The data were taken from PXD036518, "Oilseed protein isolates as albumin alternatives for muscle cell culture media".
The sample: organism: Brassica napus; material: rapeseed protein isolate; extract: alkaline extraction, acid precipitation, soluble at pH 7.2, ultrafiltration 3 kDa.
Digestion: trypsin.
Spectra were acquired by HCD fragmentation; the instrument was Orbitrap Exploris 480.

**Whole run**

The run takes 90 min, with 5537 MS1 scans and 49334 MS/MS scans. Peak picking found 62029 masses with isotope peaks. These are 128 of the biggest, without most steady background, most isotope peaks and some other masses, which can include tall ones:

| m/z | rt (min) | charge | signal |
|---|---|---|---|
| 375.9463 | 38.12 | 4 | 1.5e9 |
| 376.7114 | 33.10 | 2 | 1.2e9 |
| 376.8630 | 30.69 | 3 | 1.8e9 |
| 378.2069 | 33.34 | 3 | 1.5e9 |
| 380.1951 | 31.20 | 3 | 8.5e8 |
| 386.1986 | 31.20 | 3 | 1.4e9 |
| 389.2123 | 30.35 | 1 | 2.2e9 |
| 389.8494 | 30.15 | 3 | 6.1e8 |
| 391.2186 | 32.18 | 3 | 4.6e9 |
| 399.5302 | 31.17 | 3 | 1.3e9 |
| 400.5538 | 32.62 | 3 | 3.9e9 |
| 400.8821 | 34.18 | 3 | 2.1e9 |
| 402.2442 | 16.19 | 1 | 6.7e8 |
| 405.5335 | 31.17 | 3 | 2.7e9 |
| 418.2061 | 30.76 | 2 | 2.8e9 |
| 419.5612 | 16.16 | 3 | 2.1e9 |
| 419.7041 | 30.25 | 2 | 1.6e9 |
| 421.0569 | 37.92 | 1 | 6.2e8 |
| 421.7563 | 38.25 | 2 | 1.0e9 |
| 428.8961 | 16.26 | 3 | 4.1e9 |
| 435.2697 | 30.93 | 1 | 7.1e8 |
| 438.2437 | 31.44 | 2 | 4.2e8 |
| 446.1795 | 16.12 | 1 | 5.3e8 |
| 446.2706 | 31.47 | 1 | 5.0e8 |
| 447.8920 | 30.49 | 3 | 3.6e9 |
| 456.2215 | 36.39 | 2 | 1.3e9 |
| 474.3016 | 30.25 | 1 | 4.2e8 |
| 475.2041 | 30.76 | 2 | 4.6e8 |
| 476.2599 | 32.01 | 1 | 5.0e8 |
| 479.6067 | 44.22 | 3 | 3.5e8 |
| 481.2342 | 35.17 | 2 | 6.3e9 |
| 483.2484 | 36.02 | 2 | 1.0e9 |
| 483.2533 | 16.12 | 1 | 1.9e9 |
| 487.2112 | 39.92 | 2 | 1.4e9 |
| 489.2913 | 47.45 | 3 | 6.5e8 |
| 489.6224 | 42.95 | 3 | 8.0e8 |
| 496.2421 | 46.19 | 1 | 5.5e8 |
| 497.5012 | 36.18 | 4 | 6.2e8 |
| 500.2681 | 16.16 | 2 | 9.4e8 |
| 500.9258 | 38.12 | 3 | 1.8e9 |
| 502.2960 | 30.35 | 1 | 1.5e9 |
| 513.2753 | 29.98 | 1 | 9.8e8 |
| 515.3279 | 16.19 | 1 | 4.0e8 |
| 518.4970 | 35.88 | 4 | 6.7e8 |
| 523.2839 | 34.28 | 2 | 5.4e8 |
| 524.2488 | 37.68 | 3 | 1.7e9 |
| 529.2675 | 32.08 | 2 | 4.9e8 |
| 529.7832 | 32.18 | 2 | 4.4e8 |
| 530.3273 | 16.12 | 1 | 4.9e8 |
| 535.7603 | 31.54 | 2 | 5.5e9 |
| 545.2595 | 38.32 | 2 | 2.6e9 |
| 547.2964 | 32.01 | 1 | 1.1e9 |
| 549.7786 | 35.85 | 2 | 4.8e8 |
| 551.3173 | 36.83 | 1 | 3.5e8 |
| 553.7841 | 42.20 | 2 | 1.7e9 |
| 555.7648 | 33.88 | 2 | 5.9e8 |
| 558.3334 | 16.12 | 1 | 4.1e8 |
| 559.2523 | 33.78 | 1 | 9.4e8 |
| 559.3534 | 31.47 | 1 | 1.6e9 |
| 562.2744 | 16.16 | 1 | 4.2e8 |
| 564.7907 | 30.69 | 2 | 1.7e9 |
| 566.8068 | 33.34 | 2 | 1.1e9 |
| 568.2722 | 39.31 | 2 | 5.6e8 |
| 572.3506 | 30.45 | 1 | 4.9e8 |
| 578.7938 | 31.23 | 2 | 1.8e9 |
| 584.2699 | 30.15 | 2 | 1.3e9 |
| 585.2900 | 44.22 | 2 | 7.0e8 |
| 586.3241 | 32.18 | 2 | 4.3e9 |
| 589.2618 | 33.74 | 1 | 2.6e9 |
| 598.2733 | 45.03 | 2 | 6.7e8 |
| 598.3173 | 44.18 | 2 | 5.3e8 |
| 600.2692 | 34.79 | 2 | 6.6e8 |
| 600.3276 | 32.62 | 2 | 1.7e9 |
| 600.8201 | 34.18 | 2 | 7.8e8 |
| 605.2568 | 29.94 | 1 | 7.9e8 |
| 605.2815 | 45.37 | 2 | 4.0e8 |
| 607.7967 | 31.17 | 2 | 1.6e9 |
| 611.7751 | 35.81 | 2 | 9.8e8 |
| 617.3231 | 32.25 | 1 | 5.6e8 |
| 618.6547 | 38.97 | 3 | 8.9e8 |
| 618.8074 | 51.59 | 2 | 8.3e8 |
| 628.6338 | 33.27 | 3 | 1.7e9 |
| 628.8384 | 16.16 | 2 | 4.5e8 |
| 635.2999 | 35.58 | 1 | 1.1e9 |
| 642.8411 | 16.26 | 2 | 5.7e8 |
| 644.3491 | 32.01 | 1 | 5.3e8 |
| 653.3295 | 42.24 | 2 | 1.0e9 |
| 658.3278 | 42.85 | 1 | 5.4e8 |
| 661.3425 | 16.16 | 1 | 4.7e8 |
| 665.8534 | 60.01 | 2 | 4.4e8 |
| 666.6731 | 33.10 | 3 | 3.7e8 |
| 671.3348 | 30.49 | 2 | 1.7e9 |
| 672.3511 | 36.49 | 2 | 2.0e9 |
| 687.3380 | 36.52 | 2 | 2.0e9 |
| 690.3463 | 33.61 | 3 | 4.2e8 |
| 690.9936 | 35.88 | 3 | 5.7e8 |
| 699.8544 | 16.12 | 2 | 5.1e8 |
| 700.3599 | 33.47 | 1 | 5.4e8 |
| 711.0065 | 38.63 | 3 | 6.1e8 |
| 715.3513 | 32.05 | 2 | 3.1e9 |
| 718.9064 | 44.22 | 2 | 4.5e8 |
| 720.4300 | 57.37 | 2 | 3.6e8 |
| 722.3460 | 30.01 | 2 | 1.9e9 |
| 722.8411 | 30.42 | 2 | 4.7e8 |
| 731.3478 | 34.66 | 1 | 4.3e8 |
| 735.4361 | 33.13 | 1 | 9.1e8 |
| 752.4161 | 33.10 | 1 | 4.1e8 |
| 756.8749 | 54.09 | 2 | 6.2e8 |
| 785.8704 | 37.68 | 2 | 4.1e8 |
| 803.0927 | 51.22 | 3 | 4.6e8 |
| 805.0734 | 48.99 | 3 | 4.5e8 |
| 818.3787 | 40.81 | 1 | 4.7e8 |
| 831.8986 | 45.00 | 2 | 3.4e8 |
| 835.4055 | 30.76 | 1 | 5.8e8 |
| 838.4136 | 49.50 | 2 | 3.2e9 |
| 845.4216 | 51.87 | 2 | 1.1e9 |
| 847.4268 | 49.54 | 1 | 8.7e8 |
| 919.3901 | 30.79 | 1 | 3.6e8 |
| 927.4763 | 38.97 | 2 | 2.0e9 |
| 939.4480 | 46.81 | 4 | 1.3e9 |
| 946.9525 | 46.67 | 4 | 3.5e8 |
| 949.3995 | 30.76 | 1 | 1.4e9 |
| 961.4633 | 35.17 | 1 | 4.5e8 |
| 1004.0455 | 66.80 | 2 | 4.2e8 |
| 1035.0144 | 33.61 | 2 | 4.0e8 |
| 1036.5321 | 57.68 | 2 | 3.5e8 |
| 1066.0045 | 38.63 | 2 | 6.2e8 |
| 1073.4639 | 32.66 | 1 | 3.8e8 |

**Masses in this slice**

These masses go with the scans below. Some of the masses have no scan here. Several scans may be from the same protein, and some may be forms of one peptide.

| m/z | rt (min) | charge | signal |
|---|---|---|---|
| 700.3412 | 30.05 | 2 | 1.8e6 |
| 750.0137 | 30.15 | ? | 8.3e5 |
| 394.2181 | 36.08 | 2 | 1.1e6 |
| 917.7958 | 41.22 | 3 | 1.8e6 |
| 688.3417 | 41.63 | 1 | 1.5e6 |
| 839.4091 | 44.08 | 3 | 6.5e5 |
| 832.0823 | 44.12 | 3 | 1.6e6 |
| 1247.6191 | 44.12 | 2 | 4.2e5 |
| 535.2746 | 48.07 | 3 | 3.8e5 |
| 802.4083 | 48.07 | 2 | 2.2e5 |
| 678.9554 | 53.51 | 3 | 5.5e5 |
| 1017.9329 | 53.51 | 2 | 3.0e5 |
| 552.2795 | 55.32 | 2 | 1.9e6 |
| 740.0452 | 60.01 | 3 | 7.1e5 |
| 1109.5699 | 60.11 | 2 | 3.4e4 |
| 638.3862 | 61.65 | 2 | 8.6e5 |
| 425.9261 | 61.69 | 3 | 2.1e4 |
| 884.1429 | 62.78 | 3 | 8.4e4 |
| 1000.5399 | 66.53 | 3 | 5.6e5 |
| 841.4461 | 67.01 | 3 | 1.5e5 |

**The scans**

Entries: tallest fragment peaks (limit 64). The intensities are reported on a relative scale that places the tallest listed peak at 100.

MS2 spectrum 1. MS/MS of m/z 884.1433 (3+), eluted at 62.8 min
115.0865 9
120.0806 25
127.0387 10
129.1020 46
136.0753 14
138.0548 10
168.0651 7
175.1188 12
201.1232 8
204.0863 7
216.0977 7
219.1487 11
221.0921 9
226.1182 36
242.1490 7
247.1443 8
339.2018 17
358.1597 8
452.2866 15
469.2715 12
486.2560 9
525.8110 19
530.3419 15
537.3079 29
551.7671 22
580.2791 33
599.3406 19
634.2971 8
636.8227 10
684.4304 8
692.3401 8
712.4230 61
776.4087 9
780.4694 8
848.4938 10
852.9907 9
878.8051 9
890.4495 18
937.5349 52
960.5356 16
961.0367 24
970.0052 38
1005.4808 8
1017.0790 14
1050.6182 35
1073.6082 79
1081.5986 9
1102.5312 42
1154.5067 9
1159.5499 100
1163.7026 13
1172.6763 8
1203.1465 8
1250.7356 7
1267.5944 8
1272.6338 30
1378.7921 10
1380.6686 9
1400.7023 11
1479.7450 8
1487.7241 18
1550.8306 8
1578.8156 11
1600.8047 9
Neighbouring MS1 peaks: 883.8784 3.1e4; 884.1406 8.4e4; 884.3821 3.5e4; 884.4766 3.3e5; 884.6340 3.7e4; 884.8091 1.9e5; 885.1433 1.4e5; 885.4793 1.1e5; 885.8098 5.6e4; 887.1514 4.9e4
Annotated peaks:
530.3419: y4
776.4087: y6
890.4495: y7
1005.4808: y8
1102.5312: y9
551.7671: y9++
1159.5499: y10
580.2791: y10++
1272.6338: y11
636.8227: y11++
1400.7023: y12
1487.7241: y13
1600.8047: y14
970.0052: y17++
486.2560: b4
599.3406: b5
712.4230: b6
937.5349: b8
469.2715: b8++
1050.6182: b9
525.8110: b9++
1163.7026: b10
1250.7356: b11
1378.7921: b12
129.1020: y1-H2O
692.3401: y12-NH3++
684.4304: a6
201.1232: LS internal
216.0977: SQ internal
226.1182: PQ internal
242.1490: QI internal
339.2018: LPQ internal
358.1597: LED internal
452.2866: ILPQ internal
Sequence: KLEDILPQILSQLGPDNMDNLRK
Conf.: 0.99
Protein: Nascent polypeptide-associated complex subunit beta (HID58_065226, A0ABQ7ZC98)

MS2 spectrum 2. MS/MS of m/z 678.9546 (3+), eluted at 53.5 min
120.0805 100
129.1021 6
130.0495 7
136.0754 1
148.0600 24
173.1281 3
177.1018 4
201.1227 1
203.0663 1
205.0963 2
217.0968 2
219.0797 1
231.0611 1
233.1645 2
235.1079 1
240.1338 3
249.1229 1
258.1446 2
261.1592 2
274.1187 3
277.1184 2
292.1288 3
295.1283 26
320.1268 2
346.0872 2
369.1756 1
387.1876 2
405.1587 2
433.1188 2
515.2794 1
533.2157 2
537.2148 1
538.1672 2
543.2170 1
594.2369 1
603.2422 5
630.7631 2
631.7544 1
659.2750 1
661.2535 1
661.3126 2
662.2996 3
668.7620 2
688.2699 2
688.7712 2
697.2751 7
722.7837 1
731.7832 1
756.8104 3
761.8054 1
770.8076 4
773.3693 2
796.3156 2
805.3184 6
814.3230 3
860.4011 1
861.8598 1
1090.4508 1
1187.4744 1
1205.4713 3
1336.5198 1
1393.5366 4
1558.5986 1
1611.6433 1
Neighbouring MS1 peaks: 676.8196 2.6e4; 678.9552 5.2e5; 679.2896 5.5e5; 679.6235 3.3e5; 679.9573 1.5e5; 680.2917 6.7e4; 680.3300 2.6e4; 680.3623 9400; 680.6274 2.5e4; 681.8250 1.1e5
Annotated peaks:
148.0600: y1
295.1283: y2
258.1446: b2
387.1876: b3
515.2794: b4
773.3693: b6
860.4011: b7
1090.4508: b9
1205.4713: b10
603.2422: b10++
1336.5198: b11
668.7620: b11++
1393.5366: b12
697.2751: b12++
770.8076: b13++
814.3230: b14++
130.0495: y1-H2O
277.1184: y2-H2O
240.1338: b2-H2O
369.1756: b3-H2O
537.2148: b9-NH3++
1187.4744: b10-H2O
594.2369: b10-H2O++
688.2699: b12-H2O++
761.8054: b13-H2O++
805.3184: b14-H2O++
861.8598: b15-H2O++
173.1281: SL-CO internal
177.1018: GF-CO internal
201.1227: SL internal
203.0663: SD internal
205.0963: GF internal
217.0968: FS-H2O internal
231.0611: DD internal
233.1645: LF-CO internal
235.1079: FS internal
261.1592: LF internal
274.1187: GFS-H2O internal
292.1288: GFS internal
346.0872: DDD internal
433.1188: SDDD internal
120.0805: imm(F)
688.7712: b12-H2O++ iso1
Sequence: KEEKEESDDDMGFSLFE
Conf.: 0.99
Protein: hypothetical protein (DARMORV10_A07P18340.1, A0A816YQJ6)

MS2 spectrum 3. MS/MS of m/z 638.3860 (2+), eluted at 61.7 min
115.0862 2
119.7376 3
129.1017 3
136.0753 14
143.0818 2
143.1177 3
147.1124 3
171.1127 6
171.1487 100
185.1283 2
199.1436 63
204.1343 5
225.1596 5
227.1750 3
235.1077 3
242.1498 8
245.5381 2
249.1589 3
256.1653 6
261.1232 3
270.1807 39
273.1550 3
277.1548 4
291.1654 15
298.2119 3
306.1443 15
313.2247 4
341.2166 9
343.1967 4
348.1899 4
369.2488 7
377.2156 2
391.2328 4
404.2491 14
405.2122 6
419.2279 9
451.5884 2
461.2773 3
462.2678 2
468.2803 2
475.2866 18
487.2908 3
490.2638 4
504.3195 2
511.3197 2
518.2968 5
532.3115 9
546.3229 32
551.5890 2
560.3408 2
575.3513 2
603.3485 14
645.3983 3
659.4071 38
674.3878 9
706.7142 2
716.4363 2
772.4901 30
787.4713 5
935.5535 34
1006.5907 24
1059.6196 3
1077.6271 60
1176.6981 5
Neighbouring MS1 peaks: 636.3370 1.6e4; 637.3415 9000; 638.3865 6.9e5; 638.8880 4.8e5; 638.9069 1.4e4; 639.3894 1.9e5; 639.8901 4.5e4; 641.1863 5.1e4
Annotated peaks:
147.1124: y1
204.1343: y2
291.1654: y3
404.2491: y4
475.2866: y5
546.3229: y6
659.4071: y7
772.4901: y8
935.5535: y9
468.2803: y9++
1006.5907: y10
1077.6271: y11
1176.6981: y12
199.1436: b2
270.1807: b3
341.2166: b4
129.1017: y1-H2O
273.1550: y3-H2O
1059.6196: y11-H2O
171.1487: a2
313.2247: a4
115.0862: AA-CO internal
143.0818: AA internal
143.1177: VA-CO internal
171.1127: VA internal
185.1283: LA internal
227.1750: LL internal
235.1077: AY internal
242.1498: VAA internal
249.1589: YL-CO internal
256.1653: LAA internal
277.1548: YL internal
298.2119: LLA internal
306.1443: AAY internal
343.1967: AALS internal
348.1899: AYL internal
369.2488: LLAA internal
405.2122: VAAY internal
419.2279: AAYL internal
461.2773: AYLL internal
136.0753: imm(Y)
Sequence: VVAAYLLAALSGK
Conf.: 0.99
Protein: hypothetical protein (DARMORV10_A07P18340.1, A0A816YQJ6)

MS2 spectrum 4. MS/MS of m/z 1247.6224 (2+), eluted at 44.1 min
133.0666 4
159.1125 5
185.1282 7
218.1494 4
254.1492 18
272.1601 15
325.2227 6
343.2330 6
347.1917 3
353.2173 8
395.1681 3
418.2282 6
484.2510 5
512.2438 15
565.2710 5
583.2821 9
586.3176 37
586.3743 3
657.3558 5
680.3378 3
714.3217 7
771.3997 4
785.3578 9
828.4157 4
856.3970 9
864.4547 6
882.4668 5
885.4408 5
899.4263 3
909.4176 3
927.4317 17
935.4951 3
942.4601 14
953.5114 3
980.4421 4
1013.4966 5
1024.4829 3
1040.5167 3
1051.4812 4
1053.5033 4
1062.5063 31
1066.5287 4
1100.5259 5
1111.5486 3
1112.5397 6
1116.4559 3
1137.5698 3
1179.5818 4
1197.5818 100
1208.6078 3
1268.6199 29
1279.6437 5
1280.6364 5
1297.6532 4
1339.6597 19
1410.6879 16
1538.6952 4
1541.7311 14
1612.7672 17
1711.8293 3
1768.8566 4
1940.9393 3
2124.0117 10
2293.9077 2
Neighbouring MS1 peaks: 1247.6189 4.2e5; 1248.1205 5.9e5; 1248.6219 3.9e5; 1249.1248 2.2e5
Annotated peaks:
218.1494: y2
347.1917: y3
418.2282: y4
586.3176: y6
657.3558: y7
771.3997: y9
828.4157: y10
885.4408: y11
942.4601: y12
1013.4966: y13
1100.5259: y14
1197.5818: y15
1268.6199: y16
1339.6597: y17
1410.6879: y18
1541.7311: y19
1612.7672: y20
1711.8293: y21
1768.8566: y22
2124.0117: y27
1062.5063: y27++
185.1282: b2
272.1601: b3
882.4668: b11
953.5114: b12
1297.6532: b16
1179.5818: y15-H2O
1053.5033: y27-H2O++
254.1492: b3-H2O
353.2173: b4-H2O
864.4547: b11-H2O
935.4951: b12-H2O
1066.5287: b13-H2O
1137.5698: b14-H2O
1208.6078: b15-H2O
1279.6437: b16-H2O
1280.6364: b16-H2O iso1
Sequence: LASVPSGGGGVAMAAAPSAGGGGGAPAAEAK
Conf.: 0.99
Protein: hypothetical protein (DARMORV10_A07P18340.1, A0A816YQJ6)

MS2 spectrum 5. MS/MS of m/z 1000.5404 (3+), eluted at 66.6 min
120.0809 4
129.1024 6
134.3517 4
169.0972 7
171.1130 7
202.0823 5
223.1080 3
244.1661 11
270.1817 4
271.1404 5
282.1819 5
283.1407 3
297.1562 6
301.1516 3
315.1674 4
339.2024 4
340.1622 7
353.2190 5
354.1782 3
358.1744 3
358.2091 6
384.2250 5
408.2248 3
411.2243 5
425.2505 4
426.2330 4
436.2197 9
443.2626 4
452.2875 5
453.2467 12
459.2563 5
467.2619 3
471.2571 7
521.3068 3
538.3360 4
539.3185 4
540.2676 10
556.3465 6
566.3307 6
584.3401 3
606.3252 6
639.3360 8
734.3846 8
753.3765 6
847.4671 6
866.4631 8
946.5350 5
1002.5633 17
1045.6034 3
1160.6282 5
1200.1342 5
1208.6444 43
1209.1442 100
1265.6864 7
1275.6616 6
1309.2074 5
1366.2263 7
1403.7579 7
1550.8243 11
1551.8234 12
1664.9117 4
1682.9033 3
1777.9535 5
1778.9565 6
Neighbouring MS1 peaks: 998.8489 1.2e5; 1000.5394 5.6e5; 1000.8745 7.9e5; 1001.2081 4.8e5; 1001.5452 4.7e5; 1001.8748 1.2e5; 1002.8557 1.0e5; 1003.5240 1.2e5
Annotated peaks:
244.1661: y2
358.2091: y3
459.2563: y4
606.3252: y5
734.3846: y6
847.4671: y7
946.5350: y8
1045.6034: y9
1160.6282: y10
1275.6616: y11
1403.7579: y12
1550.8243: y13
1777.9535: y15
1208.6444: y21++
171.1130: b2
270.1817: b3
384.2250: b4
471.2571: b5
584.3401: b6
129.1024: y1-H2O
1200.1342: y21-NH3++
453.2467: b5-H2O
566.3307: b6-H2O
443.2626: a5
556.3465: a6
271.1404: GVN internal
282.1819: IPA internal
283.1407: VNS-H2O internal
297.1562: NSI-H2O internal
301.1516: VNS internal
315.1674: NSI internal
358.1744: GVNS internal
411.2243: PAIE internal
540.2676: PAIEE internal
639.3360: PAIEEV internal
120.0809: imm(F)
1209.1442: y21++ iso1
1551.8234: y13 iso1
1778.9565: y15 iso1
Sequence: IGVNSIPAIEEVNIFKDDVVIQFTNPK
Conf.: 0.99
Protein: Nascent polypeptide-associated complex subunit beta (HID58_065226, A0ABQ7ZC98)

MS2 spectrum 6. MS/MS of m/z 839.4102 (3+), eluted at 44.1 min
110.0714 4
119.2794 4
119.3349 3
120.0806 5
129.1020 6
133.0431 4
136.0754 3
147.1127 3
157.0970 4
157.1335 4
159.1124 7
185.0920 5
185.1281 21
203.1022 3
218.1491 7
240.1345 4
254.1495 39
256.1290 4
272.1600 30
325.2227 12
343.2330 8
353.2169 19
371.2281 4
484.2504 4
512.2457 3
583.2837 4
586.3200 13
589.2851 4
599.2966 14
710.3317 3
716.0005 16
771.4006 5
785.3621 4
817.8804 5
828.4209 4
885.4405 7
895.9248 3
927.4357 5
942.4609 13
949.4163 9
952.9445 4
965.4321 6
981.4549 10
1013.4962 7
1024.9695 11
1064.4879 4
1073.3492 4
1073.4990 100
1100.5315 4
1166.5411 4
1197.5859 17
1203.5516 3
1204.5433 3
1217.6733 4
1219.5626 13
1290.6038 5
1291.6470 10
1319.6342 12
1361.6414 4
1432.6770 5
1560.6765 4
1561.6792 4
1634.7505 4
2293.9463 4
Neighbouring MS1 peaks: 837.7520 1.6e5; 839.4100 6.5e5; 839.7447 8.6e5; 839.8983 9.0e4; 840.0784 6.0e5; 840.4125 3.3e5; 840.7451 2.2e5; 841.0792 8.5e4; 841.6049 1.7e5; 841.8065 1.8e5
Annotated peaks: -
Sequence: no peptide assigned

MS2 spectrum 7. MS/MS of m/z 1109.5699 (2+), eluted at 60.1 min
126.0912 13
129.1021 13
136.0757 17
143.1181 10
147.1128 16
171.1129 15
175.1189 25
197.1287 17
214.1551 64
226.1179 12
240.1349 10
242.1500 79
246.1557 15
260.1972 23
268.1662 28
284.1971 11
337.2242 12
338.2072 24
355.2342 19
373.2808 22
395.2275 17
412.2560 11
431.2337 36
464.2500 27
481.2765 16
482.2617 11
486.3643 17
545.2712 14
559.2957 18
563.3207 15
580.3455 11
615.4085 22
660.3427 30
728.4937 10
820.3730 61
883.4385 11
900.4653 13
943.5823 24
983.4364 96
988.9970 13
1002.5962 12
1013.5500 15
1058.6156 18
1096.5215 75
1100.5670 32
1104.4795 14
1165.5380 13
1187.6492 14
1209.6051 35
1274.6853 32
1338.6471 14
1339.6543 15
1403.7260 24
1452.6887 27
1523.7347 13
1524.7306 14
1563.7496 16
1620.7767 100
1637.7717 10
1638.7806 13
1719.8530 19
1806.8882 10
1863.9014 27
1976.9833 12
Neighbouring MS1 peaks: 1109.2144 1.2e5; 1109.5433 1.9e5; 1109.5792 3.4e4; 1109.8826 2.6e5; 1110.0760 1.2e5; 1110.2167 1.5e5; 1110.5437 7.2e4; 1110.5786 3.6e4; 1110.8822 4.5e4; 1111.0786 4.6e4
Annotated peaks:
147.1128: y1
260.1972: y2
373.2808: y3
486.3643: y4
615.4085: y5
728.4937: y6
943.5823: y8
1058.6156: y9
1187.6492: y10
1274.6853: y11
1403.7260: y12
1563.7496: y13
1620.7767: y14
1719.8530: y15
1806.8882: y16
1863.9014: y17
1976.9833: y18
988.9970: y18++
242.1500: b2
355.2342: b3
412.2560: b4
129.1021: y1-H2O
337.2242: b3-H2O
338.2072: b3-NH3
395.2275: b4-NH3
481.2765: b5-H2O
482.2617: b5-NH3
580.3455: b6-H2O
214.1551: a2
1100.5670: p-H2O++
143.1181: LG-CO internal
171.1129: LG internal
284.1971: ILG internal
Sequence: QILGSVGC[Carbamidomethyl]ESEDSQIELLLK
Conf.: 0.99
Protein: hypothetical protein (DARMORV10_A07P18340.1, A0A816YQJ6)

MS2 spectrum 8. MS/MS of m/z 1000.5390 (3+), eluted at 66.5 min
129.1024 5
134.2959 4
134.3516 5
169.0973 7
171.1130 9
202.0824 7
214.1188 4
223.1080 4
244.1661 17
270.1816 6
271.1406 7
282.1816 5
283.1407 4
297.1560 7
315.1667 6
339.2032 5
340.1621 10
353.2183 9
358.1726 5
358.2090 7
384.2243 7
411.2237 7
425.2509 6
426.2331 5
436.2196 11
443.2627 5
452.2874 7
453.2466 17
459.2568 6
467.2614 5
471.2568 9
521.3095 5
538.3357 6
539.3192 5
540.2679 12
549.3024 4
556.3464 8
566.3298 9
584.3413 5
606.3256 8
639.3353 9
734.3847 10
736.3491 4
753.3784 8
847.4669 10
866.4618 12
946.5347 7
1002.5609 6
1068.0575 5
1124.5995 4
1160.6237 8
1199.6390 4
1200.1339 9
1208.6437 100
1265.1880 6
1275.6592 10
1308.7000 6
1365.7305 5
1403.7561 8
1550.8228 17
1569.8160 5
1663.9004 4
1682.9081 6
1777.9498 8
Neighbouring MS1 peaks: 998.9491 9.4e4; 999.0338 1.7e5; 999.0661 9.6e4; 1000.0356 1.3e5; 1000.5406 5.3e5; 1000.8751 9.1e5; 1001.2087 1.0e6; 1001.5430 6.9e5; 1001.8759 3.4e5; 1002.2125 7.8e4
Same precursor as scan 5 and at about the same time. Shared peaks include that scan's y7, y8, y10, y11, y12, y13, y15 and y21++.
Annotated peaks:
244.1661: y2
358.2090: y3
459.2568: y4
606.3256: y5
734.3847: y6
847.4669: y7
946.5347: y8
1160.6237: y10
1275.6592: y11
1403.7561: y12
1550.8228: y13
1663.9004: y14
1777.9498: y15
1068.0575: y18++
1124.5995: y19++
1208.6437: y21++
1265.1880: y22++
1308.7000: y23++
1365.7305: y24++
171.1130: b2
270.1816: b3
384.2243: b4
471.2568: b5
584.3413: b6
129.1024: y1-H2O
1199.6390: y21-H2O++
1200.1339: y21-NH3++
453.2466: b5-H2O
566.3298: b6-H2O
443.2627: a5
556.3464: a6
169.0973: PA internal
202.0824: NS internal
214.1188: VN internal
271.1406: GVN internal
282.1816: IPA internal
297.1560: NSI-H2O internal
315.1667: NSI internal
358.1726: GVNS internal
411.2237: PAIE internal
540.2679: PAIEE internal
639.3353: PAIEEV internal
Sequence: IGVNSIPAIEEVNIFKDDVVIQFTNPK
Conf.: 0.99
Protein: Nascent polypeptide-associated complex subunit beta (HID58_065226, A0ABQ7ZC98)

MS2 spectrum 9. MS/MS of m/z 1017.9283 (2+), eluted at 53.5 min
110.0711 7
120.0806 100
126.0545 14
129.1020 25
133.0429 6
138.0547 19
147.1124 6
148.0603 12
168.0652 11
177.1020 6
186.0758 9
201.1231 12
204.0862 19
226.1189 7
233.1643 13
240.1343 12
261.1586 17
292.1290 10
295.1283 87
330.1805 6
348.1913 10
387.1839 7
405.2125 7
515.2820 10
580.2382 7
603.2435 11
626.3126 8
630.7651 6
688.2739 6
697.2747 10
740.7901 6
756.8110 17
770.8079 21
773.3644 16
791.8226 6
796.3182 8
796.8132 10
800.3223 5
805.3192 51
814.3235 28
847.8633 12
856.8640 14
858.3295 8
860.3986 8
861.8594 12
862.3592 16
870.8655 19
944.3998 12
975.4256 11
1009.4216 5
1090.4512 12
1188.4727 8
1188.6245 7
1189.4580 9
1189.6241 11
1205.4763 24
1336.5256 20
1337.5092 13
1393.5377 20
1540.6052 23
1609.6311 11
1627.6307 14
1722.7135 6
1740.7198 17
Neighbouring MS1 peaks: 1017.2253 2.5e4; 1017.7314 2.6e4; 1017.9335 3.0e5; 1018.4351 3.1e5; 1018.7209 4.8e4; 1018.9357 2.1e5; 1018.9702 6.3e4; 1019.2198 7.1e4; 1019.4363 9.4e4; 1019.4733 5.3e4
Same neutral mass as scan 2, in a different charge state and at about the same time. Recurring here: scan 2's b10++, b11, b12, b12++, b13++, b14++, y1 and y2.
Annotated peaks:
148.0603: y1
295.1283: y2
387.1839: b3
515.2820: b4
773.3644: b6
860.3986: b7
975.4256: b8
1090.4512: b9
1205.4763: b10
603.2435: b10++
1336.5256: b11
1393.5377: b12
697.2747: b12++
1540.6052: b13
770.8079: b13++
1627.6307: b14
814.3235: b14++
1740.7198: b15
870.8655: b15++
944.3998: b16++
240.1343: b2-H2O
626.3126: b5-H2O
688.2739: b12-H2O++
1609.6311: b14-H2O
805.3192: b14-H2O++
1722.7135: b15-H2O
861.8594: b15-H2O++
862.3592: b15-NH3++
1009.4216: p-NH3++
201.1231: SL internal
233.1643: LF-CO internal
261.1586: LF internal
292.1290: GFS internal
330.1805: FSL-H2O internal
348.1913: FSL internal
405.2125: GFSL internal
120.0806: imm(F)
Sequence: KEEKEESDDDMGFSLFE
Conf.: 0.99
Protein: hypothetical protein (DARMORV10_A07P18340.1, A0A816YQJ6)

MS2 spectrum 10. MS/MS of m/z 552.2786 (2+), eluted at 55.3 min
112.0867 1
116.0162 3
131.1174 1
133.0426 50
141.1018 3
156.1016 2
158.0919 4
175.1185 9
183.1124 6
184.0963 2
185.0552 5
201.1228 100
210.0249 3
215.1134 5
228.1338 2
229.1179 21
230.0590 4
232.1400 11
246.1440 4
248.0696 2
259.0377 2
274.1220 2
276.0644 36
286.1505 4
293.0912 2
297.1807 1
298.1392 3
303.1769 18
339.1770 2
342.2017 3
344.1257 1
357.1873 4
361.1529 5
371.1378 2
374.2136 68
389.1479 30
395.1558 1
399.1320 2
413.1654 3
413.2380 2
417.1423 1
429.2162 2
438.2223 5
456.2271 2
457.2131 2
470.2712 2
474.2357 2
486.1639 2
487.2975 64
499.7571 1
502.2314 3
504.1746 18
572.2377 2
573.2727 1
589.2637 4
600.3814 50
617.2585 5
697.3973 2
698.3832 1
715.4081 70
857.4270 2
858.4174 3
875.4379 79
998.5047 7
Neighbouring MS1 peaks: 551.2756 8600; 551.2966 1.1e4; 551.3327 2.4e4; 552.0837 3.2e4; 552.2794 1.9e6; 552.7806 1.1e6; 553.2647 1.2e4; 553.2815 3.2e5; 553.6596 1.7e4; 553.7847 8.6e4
Annotated peaks:
175.1185: y1
232.1400: y2
303.1769: y3
374.2136: y4
487.2975: y5
600.3814: y6
715.4081: y7
875.4379: y8
438.2223: y8++
229.1179: b2
389.1479: b3
504.1746: b4
617.2585: b5
158.0919: y1-NH3
215.1134: y2-NH3
286.1505: y3-NH3
357.1873: y4-NH3
470.2712: y5-NH3
697.3973: y7-H2O
698.3832: y7-NH3
857.4270: y8-H2O
858.4174: y8-NH3
429.2162: y8-H2O++
371.1378: b3-H2O
486.1639: b4-H2O
201.1228: a2
361.1529: a3
589.2637: a5
248.0696: C[Carbamidomethyl]D-CO internal
274.1220: LC[Carbamidomethyl] internal
276.0644: C[Carbamidomethyl]D internal
342.2017: DLI internal
413.2380: DLIA internal
502.2314: LC[Carbamidomethyl]DL internal
112.0867: imm(R-NH3)
133.0426: imm(C(cam))
Sequence: DLC[Carbamidomethyl]DLIAAGR
Conf.: 0.99
Protein: hypothetical protein (DARMORV10_A07P18340.1, A0A816YQJ6)

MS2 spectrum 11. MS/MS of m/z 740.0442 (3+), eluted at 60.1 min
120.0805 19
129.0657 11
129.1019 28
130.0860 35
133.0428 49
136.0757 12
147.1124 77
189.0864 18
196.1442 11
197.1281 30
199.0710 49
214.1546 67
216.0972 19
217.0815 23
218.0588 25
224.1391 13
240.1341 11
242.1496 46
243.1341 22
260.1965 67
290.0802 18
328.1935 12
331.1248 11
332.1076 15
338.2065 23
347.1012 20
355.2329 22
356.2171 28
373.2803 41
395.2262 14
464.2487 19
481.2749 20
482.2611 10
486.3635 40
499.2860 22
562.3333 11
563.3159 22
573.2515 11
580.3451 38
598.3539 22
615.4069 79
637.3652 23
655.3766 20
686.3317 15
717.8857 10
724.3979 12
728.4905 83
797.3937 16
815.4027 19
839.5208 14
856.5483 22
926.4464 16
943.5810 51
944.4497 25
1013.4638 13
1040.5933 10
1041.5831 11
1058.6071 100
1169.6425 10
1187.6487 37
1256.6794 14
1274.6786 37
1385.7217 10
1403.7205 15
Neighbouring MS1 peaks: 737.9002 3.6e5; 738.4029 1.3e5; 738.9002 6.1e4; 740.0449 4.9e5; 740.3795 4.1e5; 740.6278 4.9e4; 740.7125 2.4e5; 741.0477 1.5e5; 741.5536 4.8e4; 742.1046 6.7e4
Same neutral mass as scan 7, at another charge and at about the same time. Shared peaks include that scan's y4, y5, y6, y8, y9, y10, y11 and y12.
Annotated peaks:
147.1124: y1
260.1965: y2
373.2803: y3
486.3635: y4
615.4069: y5
728.4905: y6
856.5483: y7
943.5810: y8
1058.6071: y9
1187.6487: y10
1274.6786: y11
1403.7205: y12
242.1496: b2
355.2329: b3
499.2860: b5
598.3539: b6
655.3766: b7
815.4027: b8
944.4497: b9
129.1019: y1-H2O
130.0860: y1-NH3
839.5208: y7-NH3
1040.5933: y9-H2O
1041.5831: y9-NH3
1169.6425: y10-H2O
1256.6794: y11-H2O
1385.7217: y12-H2O
224.1391: b2-H2O
338.2065: b3-NH3
395.2262: b4-NH3
481.2749: b5-H2O
482.2611: b5-NH3
580.3451: b6-H2O
637.3652: b7-H2O
797.3937: b8-H2O
926.4464: b9-H2O
1013.4638: b10-H2O
214.1546: a2
189.0864: ES-CO internal
199.0710: ES-H2O internal
216.0972: SQ internal
217.0815: ES internal
218.0588: GC[Carbamidomethyl] internal
243.1341: IE internal
290.0802: C[Carbamidomethyl]E internal
331.1248: DSQ internal
332.1076: SED internal
347.1012: GC[Carbamidomethyl]E internal
356.2171: IEL internal
133.0428: imm(C(cam))
Sequence: QILGSVGC[Carbamidomethyl]ESEDSQIELLLK
Conf.: 0.99
Protein: hypothetical protein (DARMORV10_A07P18340.1, A0A816YQJ6)

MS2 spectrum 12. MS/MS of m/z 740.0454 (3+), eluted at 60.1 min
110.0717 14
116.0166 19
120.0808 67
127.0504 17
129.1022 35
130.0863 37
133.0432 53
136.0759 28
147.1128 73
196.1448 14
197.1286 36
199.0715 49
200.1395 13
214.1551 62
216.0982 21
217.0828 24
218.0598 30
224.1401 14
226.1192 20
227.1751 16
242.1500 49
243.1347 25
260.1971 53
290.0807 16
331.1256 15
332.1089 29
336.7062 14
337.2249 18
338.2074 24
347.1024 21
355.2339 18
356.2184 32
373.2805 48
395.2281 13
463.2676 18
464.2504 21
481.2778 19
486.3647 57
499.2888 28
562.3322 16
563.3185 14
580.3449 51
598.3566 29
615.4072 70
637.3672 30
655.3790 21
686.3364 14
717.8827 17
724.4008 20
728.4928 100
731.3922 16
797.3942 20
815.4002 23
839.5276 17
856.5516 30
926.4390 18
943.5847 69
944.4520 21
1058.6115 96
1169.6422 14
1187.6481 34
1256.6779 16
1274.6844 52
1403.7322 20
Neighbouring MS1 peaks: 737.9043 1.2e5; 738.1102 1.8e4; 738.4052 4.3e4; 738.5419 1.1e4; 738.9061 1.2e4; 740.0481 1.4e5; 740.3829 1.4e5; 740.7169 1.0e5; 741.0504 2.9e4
Same precursor as scan 11 and at about the same time. Shared peaks include that scan's y5, y6, y7, y8, y9, y10, y11 and y12.
Annotated peaks:
147.1128: y1
260.1971: y2
373.2805: y3
486.3647: y4
615.4072: y5
728.4928: y6
856.5516: y7
943.5847: y8
1058.6115: y9
1187.6481: y10
1274.6844: y11
1403.7322: y12
242.1500: b2
355.2339: b3
499.2888: b5
598.3566: b6
655.3790: b7
944.4520: b9
129.1022: y1-H2O
130.0863: y1-NH3
839.5276: y7-NH3
1169.6422: y10-H2O
1256.6779: y11-H2O
224.1401: b2-H2O
337.2249: b3-H2O
338.2074: b3-NH3
395.2281: b4-NH3
481.2778: b5-H2O
580.3449: b6-H2O
637.3672: b7-H2O
797.3942: b8-H2O
926.4390: b9-H2O
214.1551: a2
199.0715: ES-H2O internal
216.0982: SQ internal
217.0828: ES internal
218.0598: GC[Carbamidomethyl] internal
227.1751: IL internal
243.1347: IE internal
290.0807: C[Carbamidomethyl]E internal
331.1256: DSQ internal
332.1089: SED internal
347.1024: GC[Carbamidomethyl]E internal
356.2184: IEL internal
133.0432: imm(C(cam))
Sequence: QILGSVGC[Carbamidomethyl]ESEDSQIELLLK
Conf.: 0.99
Protein: hypothetical protein (DARMORV10_A07P18340.1, A0A816YQJ6)

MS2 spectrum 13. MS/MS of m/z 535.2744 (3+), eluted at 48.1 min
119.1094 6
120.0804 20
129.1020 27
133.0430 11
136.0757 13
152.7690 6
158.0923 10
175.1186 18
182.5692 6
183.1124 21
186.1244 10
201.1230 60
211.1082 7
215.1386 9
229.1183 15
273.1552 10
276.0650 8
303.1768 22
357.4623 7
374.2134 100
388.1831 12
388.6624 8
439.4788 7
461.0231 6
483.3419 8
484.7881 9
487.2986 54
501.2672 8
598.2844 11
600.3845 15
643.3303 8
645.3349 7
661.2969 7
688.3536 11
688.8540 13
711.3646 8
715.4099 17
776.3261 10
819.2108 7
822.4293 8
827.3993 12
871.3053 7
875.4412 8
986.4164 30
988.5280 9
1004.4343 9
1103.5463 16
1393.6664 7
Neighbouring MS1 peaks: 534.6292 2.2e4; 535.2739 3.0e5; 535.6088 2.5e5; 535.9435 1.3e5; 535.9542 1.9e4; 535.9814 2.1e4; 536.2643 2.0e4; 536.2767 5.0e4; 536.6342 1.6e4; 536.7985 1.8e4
Against scan 10, this peptide measures about 500.26 Da heavier. The peaks in common include scan 10's y1, y3, y4, y5, y6, y7 and y8. Shifted by that mass, divided by the ion's charge: that scan's b4 to 1004.4343 (b9 here), y8++ to 688.3536 (y13++ here).
Annotated peaks:
175.1186: y1
303.1768: y3
374.2134: y4
487.2986: y5
600.3845: y6
715.4099: y7
875.4412: y8
988.5280: y9
1103.5463: y10
688.3536: y13++
229.1183: b2
501.2672: b5
1004.4343: b9
158.0923: y1-NH3
211.1082: b2-H2O
598.2844: b6-H2O
711.3646: b7-H2O
986.4164: b9-H2O
201.1230: a2
186.1244: GK internal
273.1552: SGK internal
276.0650: C[Carbamidomethyl]D internal
388.1831: SGKD internal
133.0430: imm(C(cam))
688.8540: y13++ iso1
Sequence: EVSGKDLC[Carbamidomethyl]DLIAAGR
Conf.: 0.99
Protein: hypothetical protein (DARMORV10_A07P18340.1, A0A816YQJ6)

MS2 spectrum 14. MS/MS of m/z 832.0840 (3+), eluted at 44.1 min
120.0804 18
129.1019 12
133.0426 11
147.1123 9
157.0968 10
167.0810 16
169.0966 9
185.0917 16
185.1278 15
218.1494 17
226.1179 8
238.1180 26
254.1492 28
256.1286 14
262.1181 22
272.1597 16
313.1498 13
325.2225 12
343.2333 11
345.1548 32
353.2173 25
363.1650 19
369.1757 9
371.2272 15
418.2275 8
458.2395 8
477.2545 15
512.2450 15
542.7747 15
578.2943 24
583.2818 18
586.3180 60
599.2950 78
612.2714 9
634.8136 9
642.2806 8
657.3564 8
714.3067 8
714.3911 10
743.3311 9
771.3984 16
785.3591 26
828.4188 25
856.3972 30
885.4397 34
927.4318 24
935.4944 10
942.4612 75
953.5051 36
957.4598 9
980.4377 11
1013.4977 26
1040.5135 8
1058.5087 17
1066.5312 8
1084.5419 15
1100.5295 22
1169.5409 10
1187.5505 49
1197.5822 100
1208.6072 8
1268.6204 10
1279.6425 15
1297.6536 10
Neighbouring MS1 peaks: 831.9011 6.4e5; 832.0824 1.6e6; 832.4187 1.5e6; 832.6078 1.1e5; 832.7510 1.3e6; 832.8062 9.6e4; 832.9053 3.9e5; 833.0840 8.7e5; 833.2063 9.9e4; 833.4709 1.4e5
The same neutral mass as scan 4, at another charge and at about the same time. The peaks in common include that scan's y9, y10, y11, y12, y13, y14, y15 and y16.
Annotated peaks:
147.1123: y1
218.1494: y2
418.2275: y4
586.3180: y6
657.3564: y7
771.3984: y9
828.4188: y10
885.4397: y11
942.4612: y12
1013.4977: y13
1100.5295: y14
1197.5822: y15
599.2950: y15++
1268.6204: y16
634.8136: y16++
185.1278: b2
272.1597: b3
371.2272: b4
953.5051: b12
1084.5419: b13
1297.6536: b16
129.1019: y1-H2O
254.1492: b3-H2O
353.2173: b4-H2O
935.4944: b12-H2O
1066.5312: b13-H2O
1208.6072: b15-H2O
1279.6425: b16-H2O
343.2333: a4
157.0968: GV internal
167.0810: PS-H2O internal
169.0966: AP internal
185.0917: PS internal
226.1179: GAP internal
238.1180: APS-H2O internal
256.1286: APS internal
313.1498: PSAG internal
369.1757: PAAE internal
Sequence: LASVPSGGGGVAMAAAPSAGGGGGAPAAEAK
Conf.: 0.99
Protein: hypothetical protein (DARMORV10_A07P18340.1, A0A816YQJ6)

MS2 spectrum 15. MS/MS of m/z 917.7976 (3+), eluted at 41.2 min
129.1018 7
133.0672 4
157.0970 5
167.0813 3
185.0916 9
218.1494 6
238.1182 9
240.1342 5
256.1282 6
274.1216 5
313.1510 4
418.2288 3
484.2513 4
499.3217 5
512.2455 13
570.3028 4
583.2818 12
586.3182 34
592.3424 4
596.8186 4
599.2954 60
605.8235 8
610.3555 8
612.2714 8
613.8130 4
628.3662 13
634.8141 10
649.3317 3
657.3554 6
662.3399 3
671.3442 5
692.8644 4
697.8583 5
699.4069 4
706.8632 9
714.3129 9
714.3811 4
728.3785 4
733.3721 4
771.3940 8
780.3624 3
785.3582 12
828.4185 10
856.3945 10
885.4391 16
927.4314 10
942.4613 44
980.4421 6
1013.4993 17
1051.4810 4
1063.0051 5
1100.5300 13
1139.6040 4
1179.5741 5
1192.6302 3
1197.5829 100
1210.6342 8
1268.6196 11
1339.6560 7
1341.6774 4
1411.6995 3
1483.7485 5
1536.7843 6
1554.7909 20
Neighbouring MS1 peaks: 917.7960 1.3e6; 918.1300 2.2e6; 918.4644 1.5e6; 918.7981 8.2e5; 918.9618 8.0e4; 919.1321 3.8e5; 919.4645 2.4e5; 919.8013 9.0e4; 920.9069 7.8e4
Against scan 4, this peptide measures about 257.14 Da heavier. The peaks in common include scan 4's y10, y11, y12, y13, y14, y15, y16 and y17. Shifted by that mass: that scan's b11 to 1139.6040 (b13 here), b12 to 1210.6342 (b14 here), b16 to 1554.7909 (b18 here).
Annotated peaks:
218.1494: y2
418.2288: y4
586.3182: y6
657.3554: y7
714.3811: y8
771.3940: y9
828.4185: y10
885.4391: y11
942.4613: y12
1013.4993: y13
1100.5300: y14
1197.5829: y15
599.2954: y15++
1268.6196: y16
634.8141: y16++
1339.6560: y17
628.3662: b6
1139.6040: b13
570.3028: b13++
1210.6342: b14
605.8235: b14++
1341.6774: b15
671.3442: b15++
706.8632: b16++
1483.7485: b17
1554.7909: b18
129.1018: y1-H2O
1179.5741: y15-H2O
240.1342: b2-H2O
610.3555: b6-H2O
1192.6302: b14-H2O
596.8186: b14-H2O++
662.3399: b15-H2O++
697.8583: b16-H2O++
733.3721: b17-H2O++
1536.7843: b18-H2O
157.0970: GV internal
167.0813: PS-H2O internal
185.0916: PS internal
238.1182: APS-H2O internal
256.1282: APS internal
274.1216: AMA internal
313.1510: PSAG internal
Sequence: EKLASVPSGGGGVAMAAAPSAGGGGGAPAAEAK
Conf.: 0.99
Protein: hypothetical protein (DARMORV10_A07P18340.1, A0A816YQJ6)

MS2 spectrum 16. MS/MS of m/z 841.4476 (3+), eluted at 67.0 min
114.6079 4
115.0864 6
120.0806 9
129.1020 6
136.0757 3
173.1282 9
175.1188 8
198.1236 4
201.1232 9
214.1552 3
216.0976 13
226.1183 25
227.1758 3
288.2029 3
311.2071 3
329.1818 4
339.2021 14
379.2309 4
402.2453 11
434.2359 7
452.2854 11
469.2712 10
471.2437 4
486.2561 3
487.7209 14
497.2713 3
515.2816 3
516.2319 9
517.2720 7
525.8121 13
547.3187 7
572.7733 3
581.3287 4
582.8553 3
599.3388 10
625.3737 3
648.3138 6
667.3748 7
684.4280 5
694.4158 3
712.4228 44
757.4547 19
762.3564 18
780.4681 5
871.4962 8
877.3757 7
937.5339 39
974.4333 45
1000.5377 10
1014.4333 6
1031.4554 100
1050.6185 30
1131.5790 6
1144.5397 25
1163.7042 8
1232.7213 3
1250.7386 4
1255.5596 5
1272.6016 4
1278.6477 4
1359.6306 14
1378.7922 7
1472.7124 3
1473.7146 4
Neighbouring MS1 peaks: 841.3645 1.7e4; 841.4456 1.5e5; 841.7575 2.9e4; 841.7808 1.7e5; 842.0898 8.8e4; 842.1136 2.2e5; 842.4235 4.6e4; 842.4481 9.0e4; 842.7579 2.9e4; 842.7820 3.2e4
Compared with scan 1, this peptide measures about 128.09 Da lighter. The peaks in common include that scan's b6, b8, b8++, b9, b9++, b10, b11 and b12. Moved by the same mass: scan 1's y4 to 402.2453 (y3 here), y6 to 648.3138 (y5 here), y7 to 762.3564 (y6 here), y8 to 877.3757 (y7 here), y9 to 974.4333 (y8 here).
Annotated peaks:
175.1188: y1
288.2029: y2
402.2453: y3
517.2720: y4
648.3138: y5
762.3564: y6
877.3757: y7
974.4333: y8
487.7209: y8++
1031.4554: y9
516.2319: y9++
1144.5397: y10
572.7733: y10++
1272.6016: y11
1359.6306: y12
1472.7124: y13
486.2561: b4
599.3388: b5
712.4228: b6
937.5339: b8
469.2712: b8++
1050.6185: b9
525.8121: b9++
1163.7042: b10
1250.7386: b11
1378.7922: b12
1014.4333: y9-NH3
581.3287: b5-H2O
694.4158: b6-H2O
1232.7213: b11-H2O
684.4280: a6
173.1282: LS-CO internal
198.1236: PQ-CO internal
201.1232: LS internal
216.0976: SQ internal
226.1183: PQ internal
227.1758: IL internal
329.1818: LSQ internal
339.2021: LPQ internal
452.2854: ILPQ internal
471.2437: LEDI internal
667.3748: PQILSQ internal
1473.7146: y13 iso1
Sequence: KLEDILPQILSQLGPDNMDNLR
Conf.: 0.99
Protein: Nascent polypeptide-associated complex subunit beta (HID58_065226, A0ABQ7ZC98)

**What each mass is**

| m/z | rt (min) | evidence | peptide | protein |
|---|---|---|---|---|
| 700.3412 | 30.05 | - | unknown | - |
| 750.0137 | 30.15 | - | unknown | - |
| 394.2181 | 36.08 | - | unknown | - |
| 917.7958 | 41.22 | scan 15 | EKLASVPSGGGGVAMAAAPSAGGGGGAPAAEAK | hypothetical protein (A0A816YQJ6) |
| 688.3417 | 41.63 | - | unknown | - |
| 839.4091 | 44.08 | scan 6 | unknown | - |
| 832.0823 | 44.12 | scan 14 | LASVPSGGGGVAMAAAPSAGGGGGAPAAEAK | hypothetical protein (A0A816YQJ6) |
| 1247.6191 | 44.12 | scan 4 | LASVPSGGGGVAMAAAPSAGGGGGAPAAEAK | hypothetical protein (A0A816YQJ6) |
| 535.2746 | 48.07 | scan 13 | EVSGKDLC[Carbamidomethyl]DLIAAGR | hypothetical protein (A0A816YQJ6) |
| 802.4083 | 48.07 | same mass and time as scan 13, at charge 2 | EVSGKDLC[Carbamidomethyl]DLIAAGR | hypothetical protein (A0A816YQJ6) |
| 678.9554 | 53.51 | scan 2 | KEEKEESDDDMGFSLFE | hypothetical protein (A0A816YQJ6) |
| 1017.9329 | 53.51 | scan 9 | KEEKEESDDDMGFSLFE | hypothetical protein (A0A816YQJ6) |
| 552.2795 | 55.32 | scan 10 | DLC[Carbamidomethyl]DLIAAGR | hypothetical protein (A0A816YQJ6) |
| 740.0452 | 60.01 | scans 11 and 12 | QILGSVGC[Carbamidomethyl]ESEDSQIELLLK | hypothetical protein (A0A816YQJ6) |
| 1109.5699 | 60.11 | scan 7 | QILGSVGC[Carbamidomethyl]ESEDSQIELLLK | hypothetical protein (A0A816YQJ6) |
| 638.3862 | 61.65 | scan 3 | VVAAYLLAALSGK | hypothetical protein (A0A816YQJ6) |
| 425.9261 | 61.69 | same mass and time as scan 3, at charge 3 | VVAAYLLAALSGK | hypothetical protein (A0A816YQJ6) |
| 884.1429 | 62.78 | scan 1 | KLEDILPQILSQLGPDNMDNLRK | Nascent polypeptide-associated complex subunit beta (A0ABQ7ZC98) |
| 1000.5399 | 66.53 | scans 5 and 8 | IGVNSIPAIEEVNIFKDDVVIQFTNPK | Nascent polypeptide-associated complex subunit beta (A0ABQ7ZC98) |
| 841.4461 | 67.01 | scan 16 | KLEDILPQILSQLGPDNMDNLR | Nascent polypeptide-associated complex subunit beta (A0ABQ7ZC98) |

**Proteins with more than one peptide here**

- Scans 1, 5, 8 and 16: 3 peptides of Nascent polypeptide-associated complex subunit beta (HID58_065226, A0ABQ7ZC98). These scans cover residues 399-425 and 445-467 of its 1082 residues.
- Scans 2, 3, 4, 7, 9, 10, 11, 12, 13, 14 and 15: 7 peptides of hypothetical protein (DARMORV10_A07P18340.1, A0A816YQJ6). These scans cover residues 3-15, 25-92 and 97-113 of its 113 residues.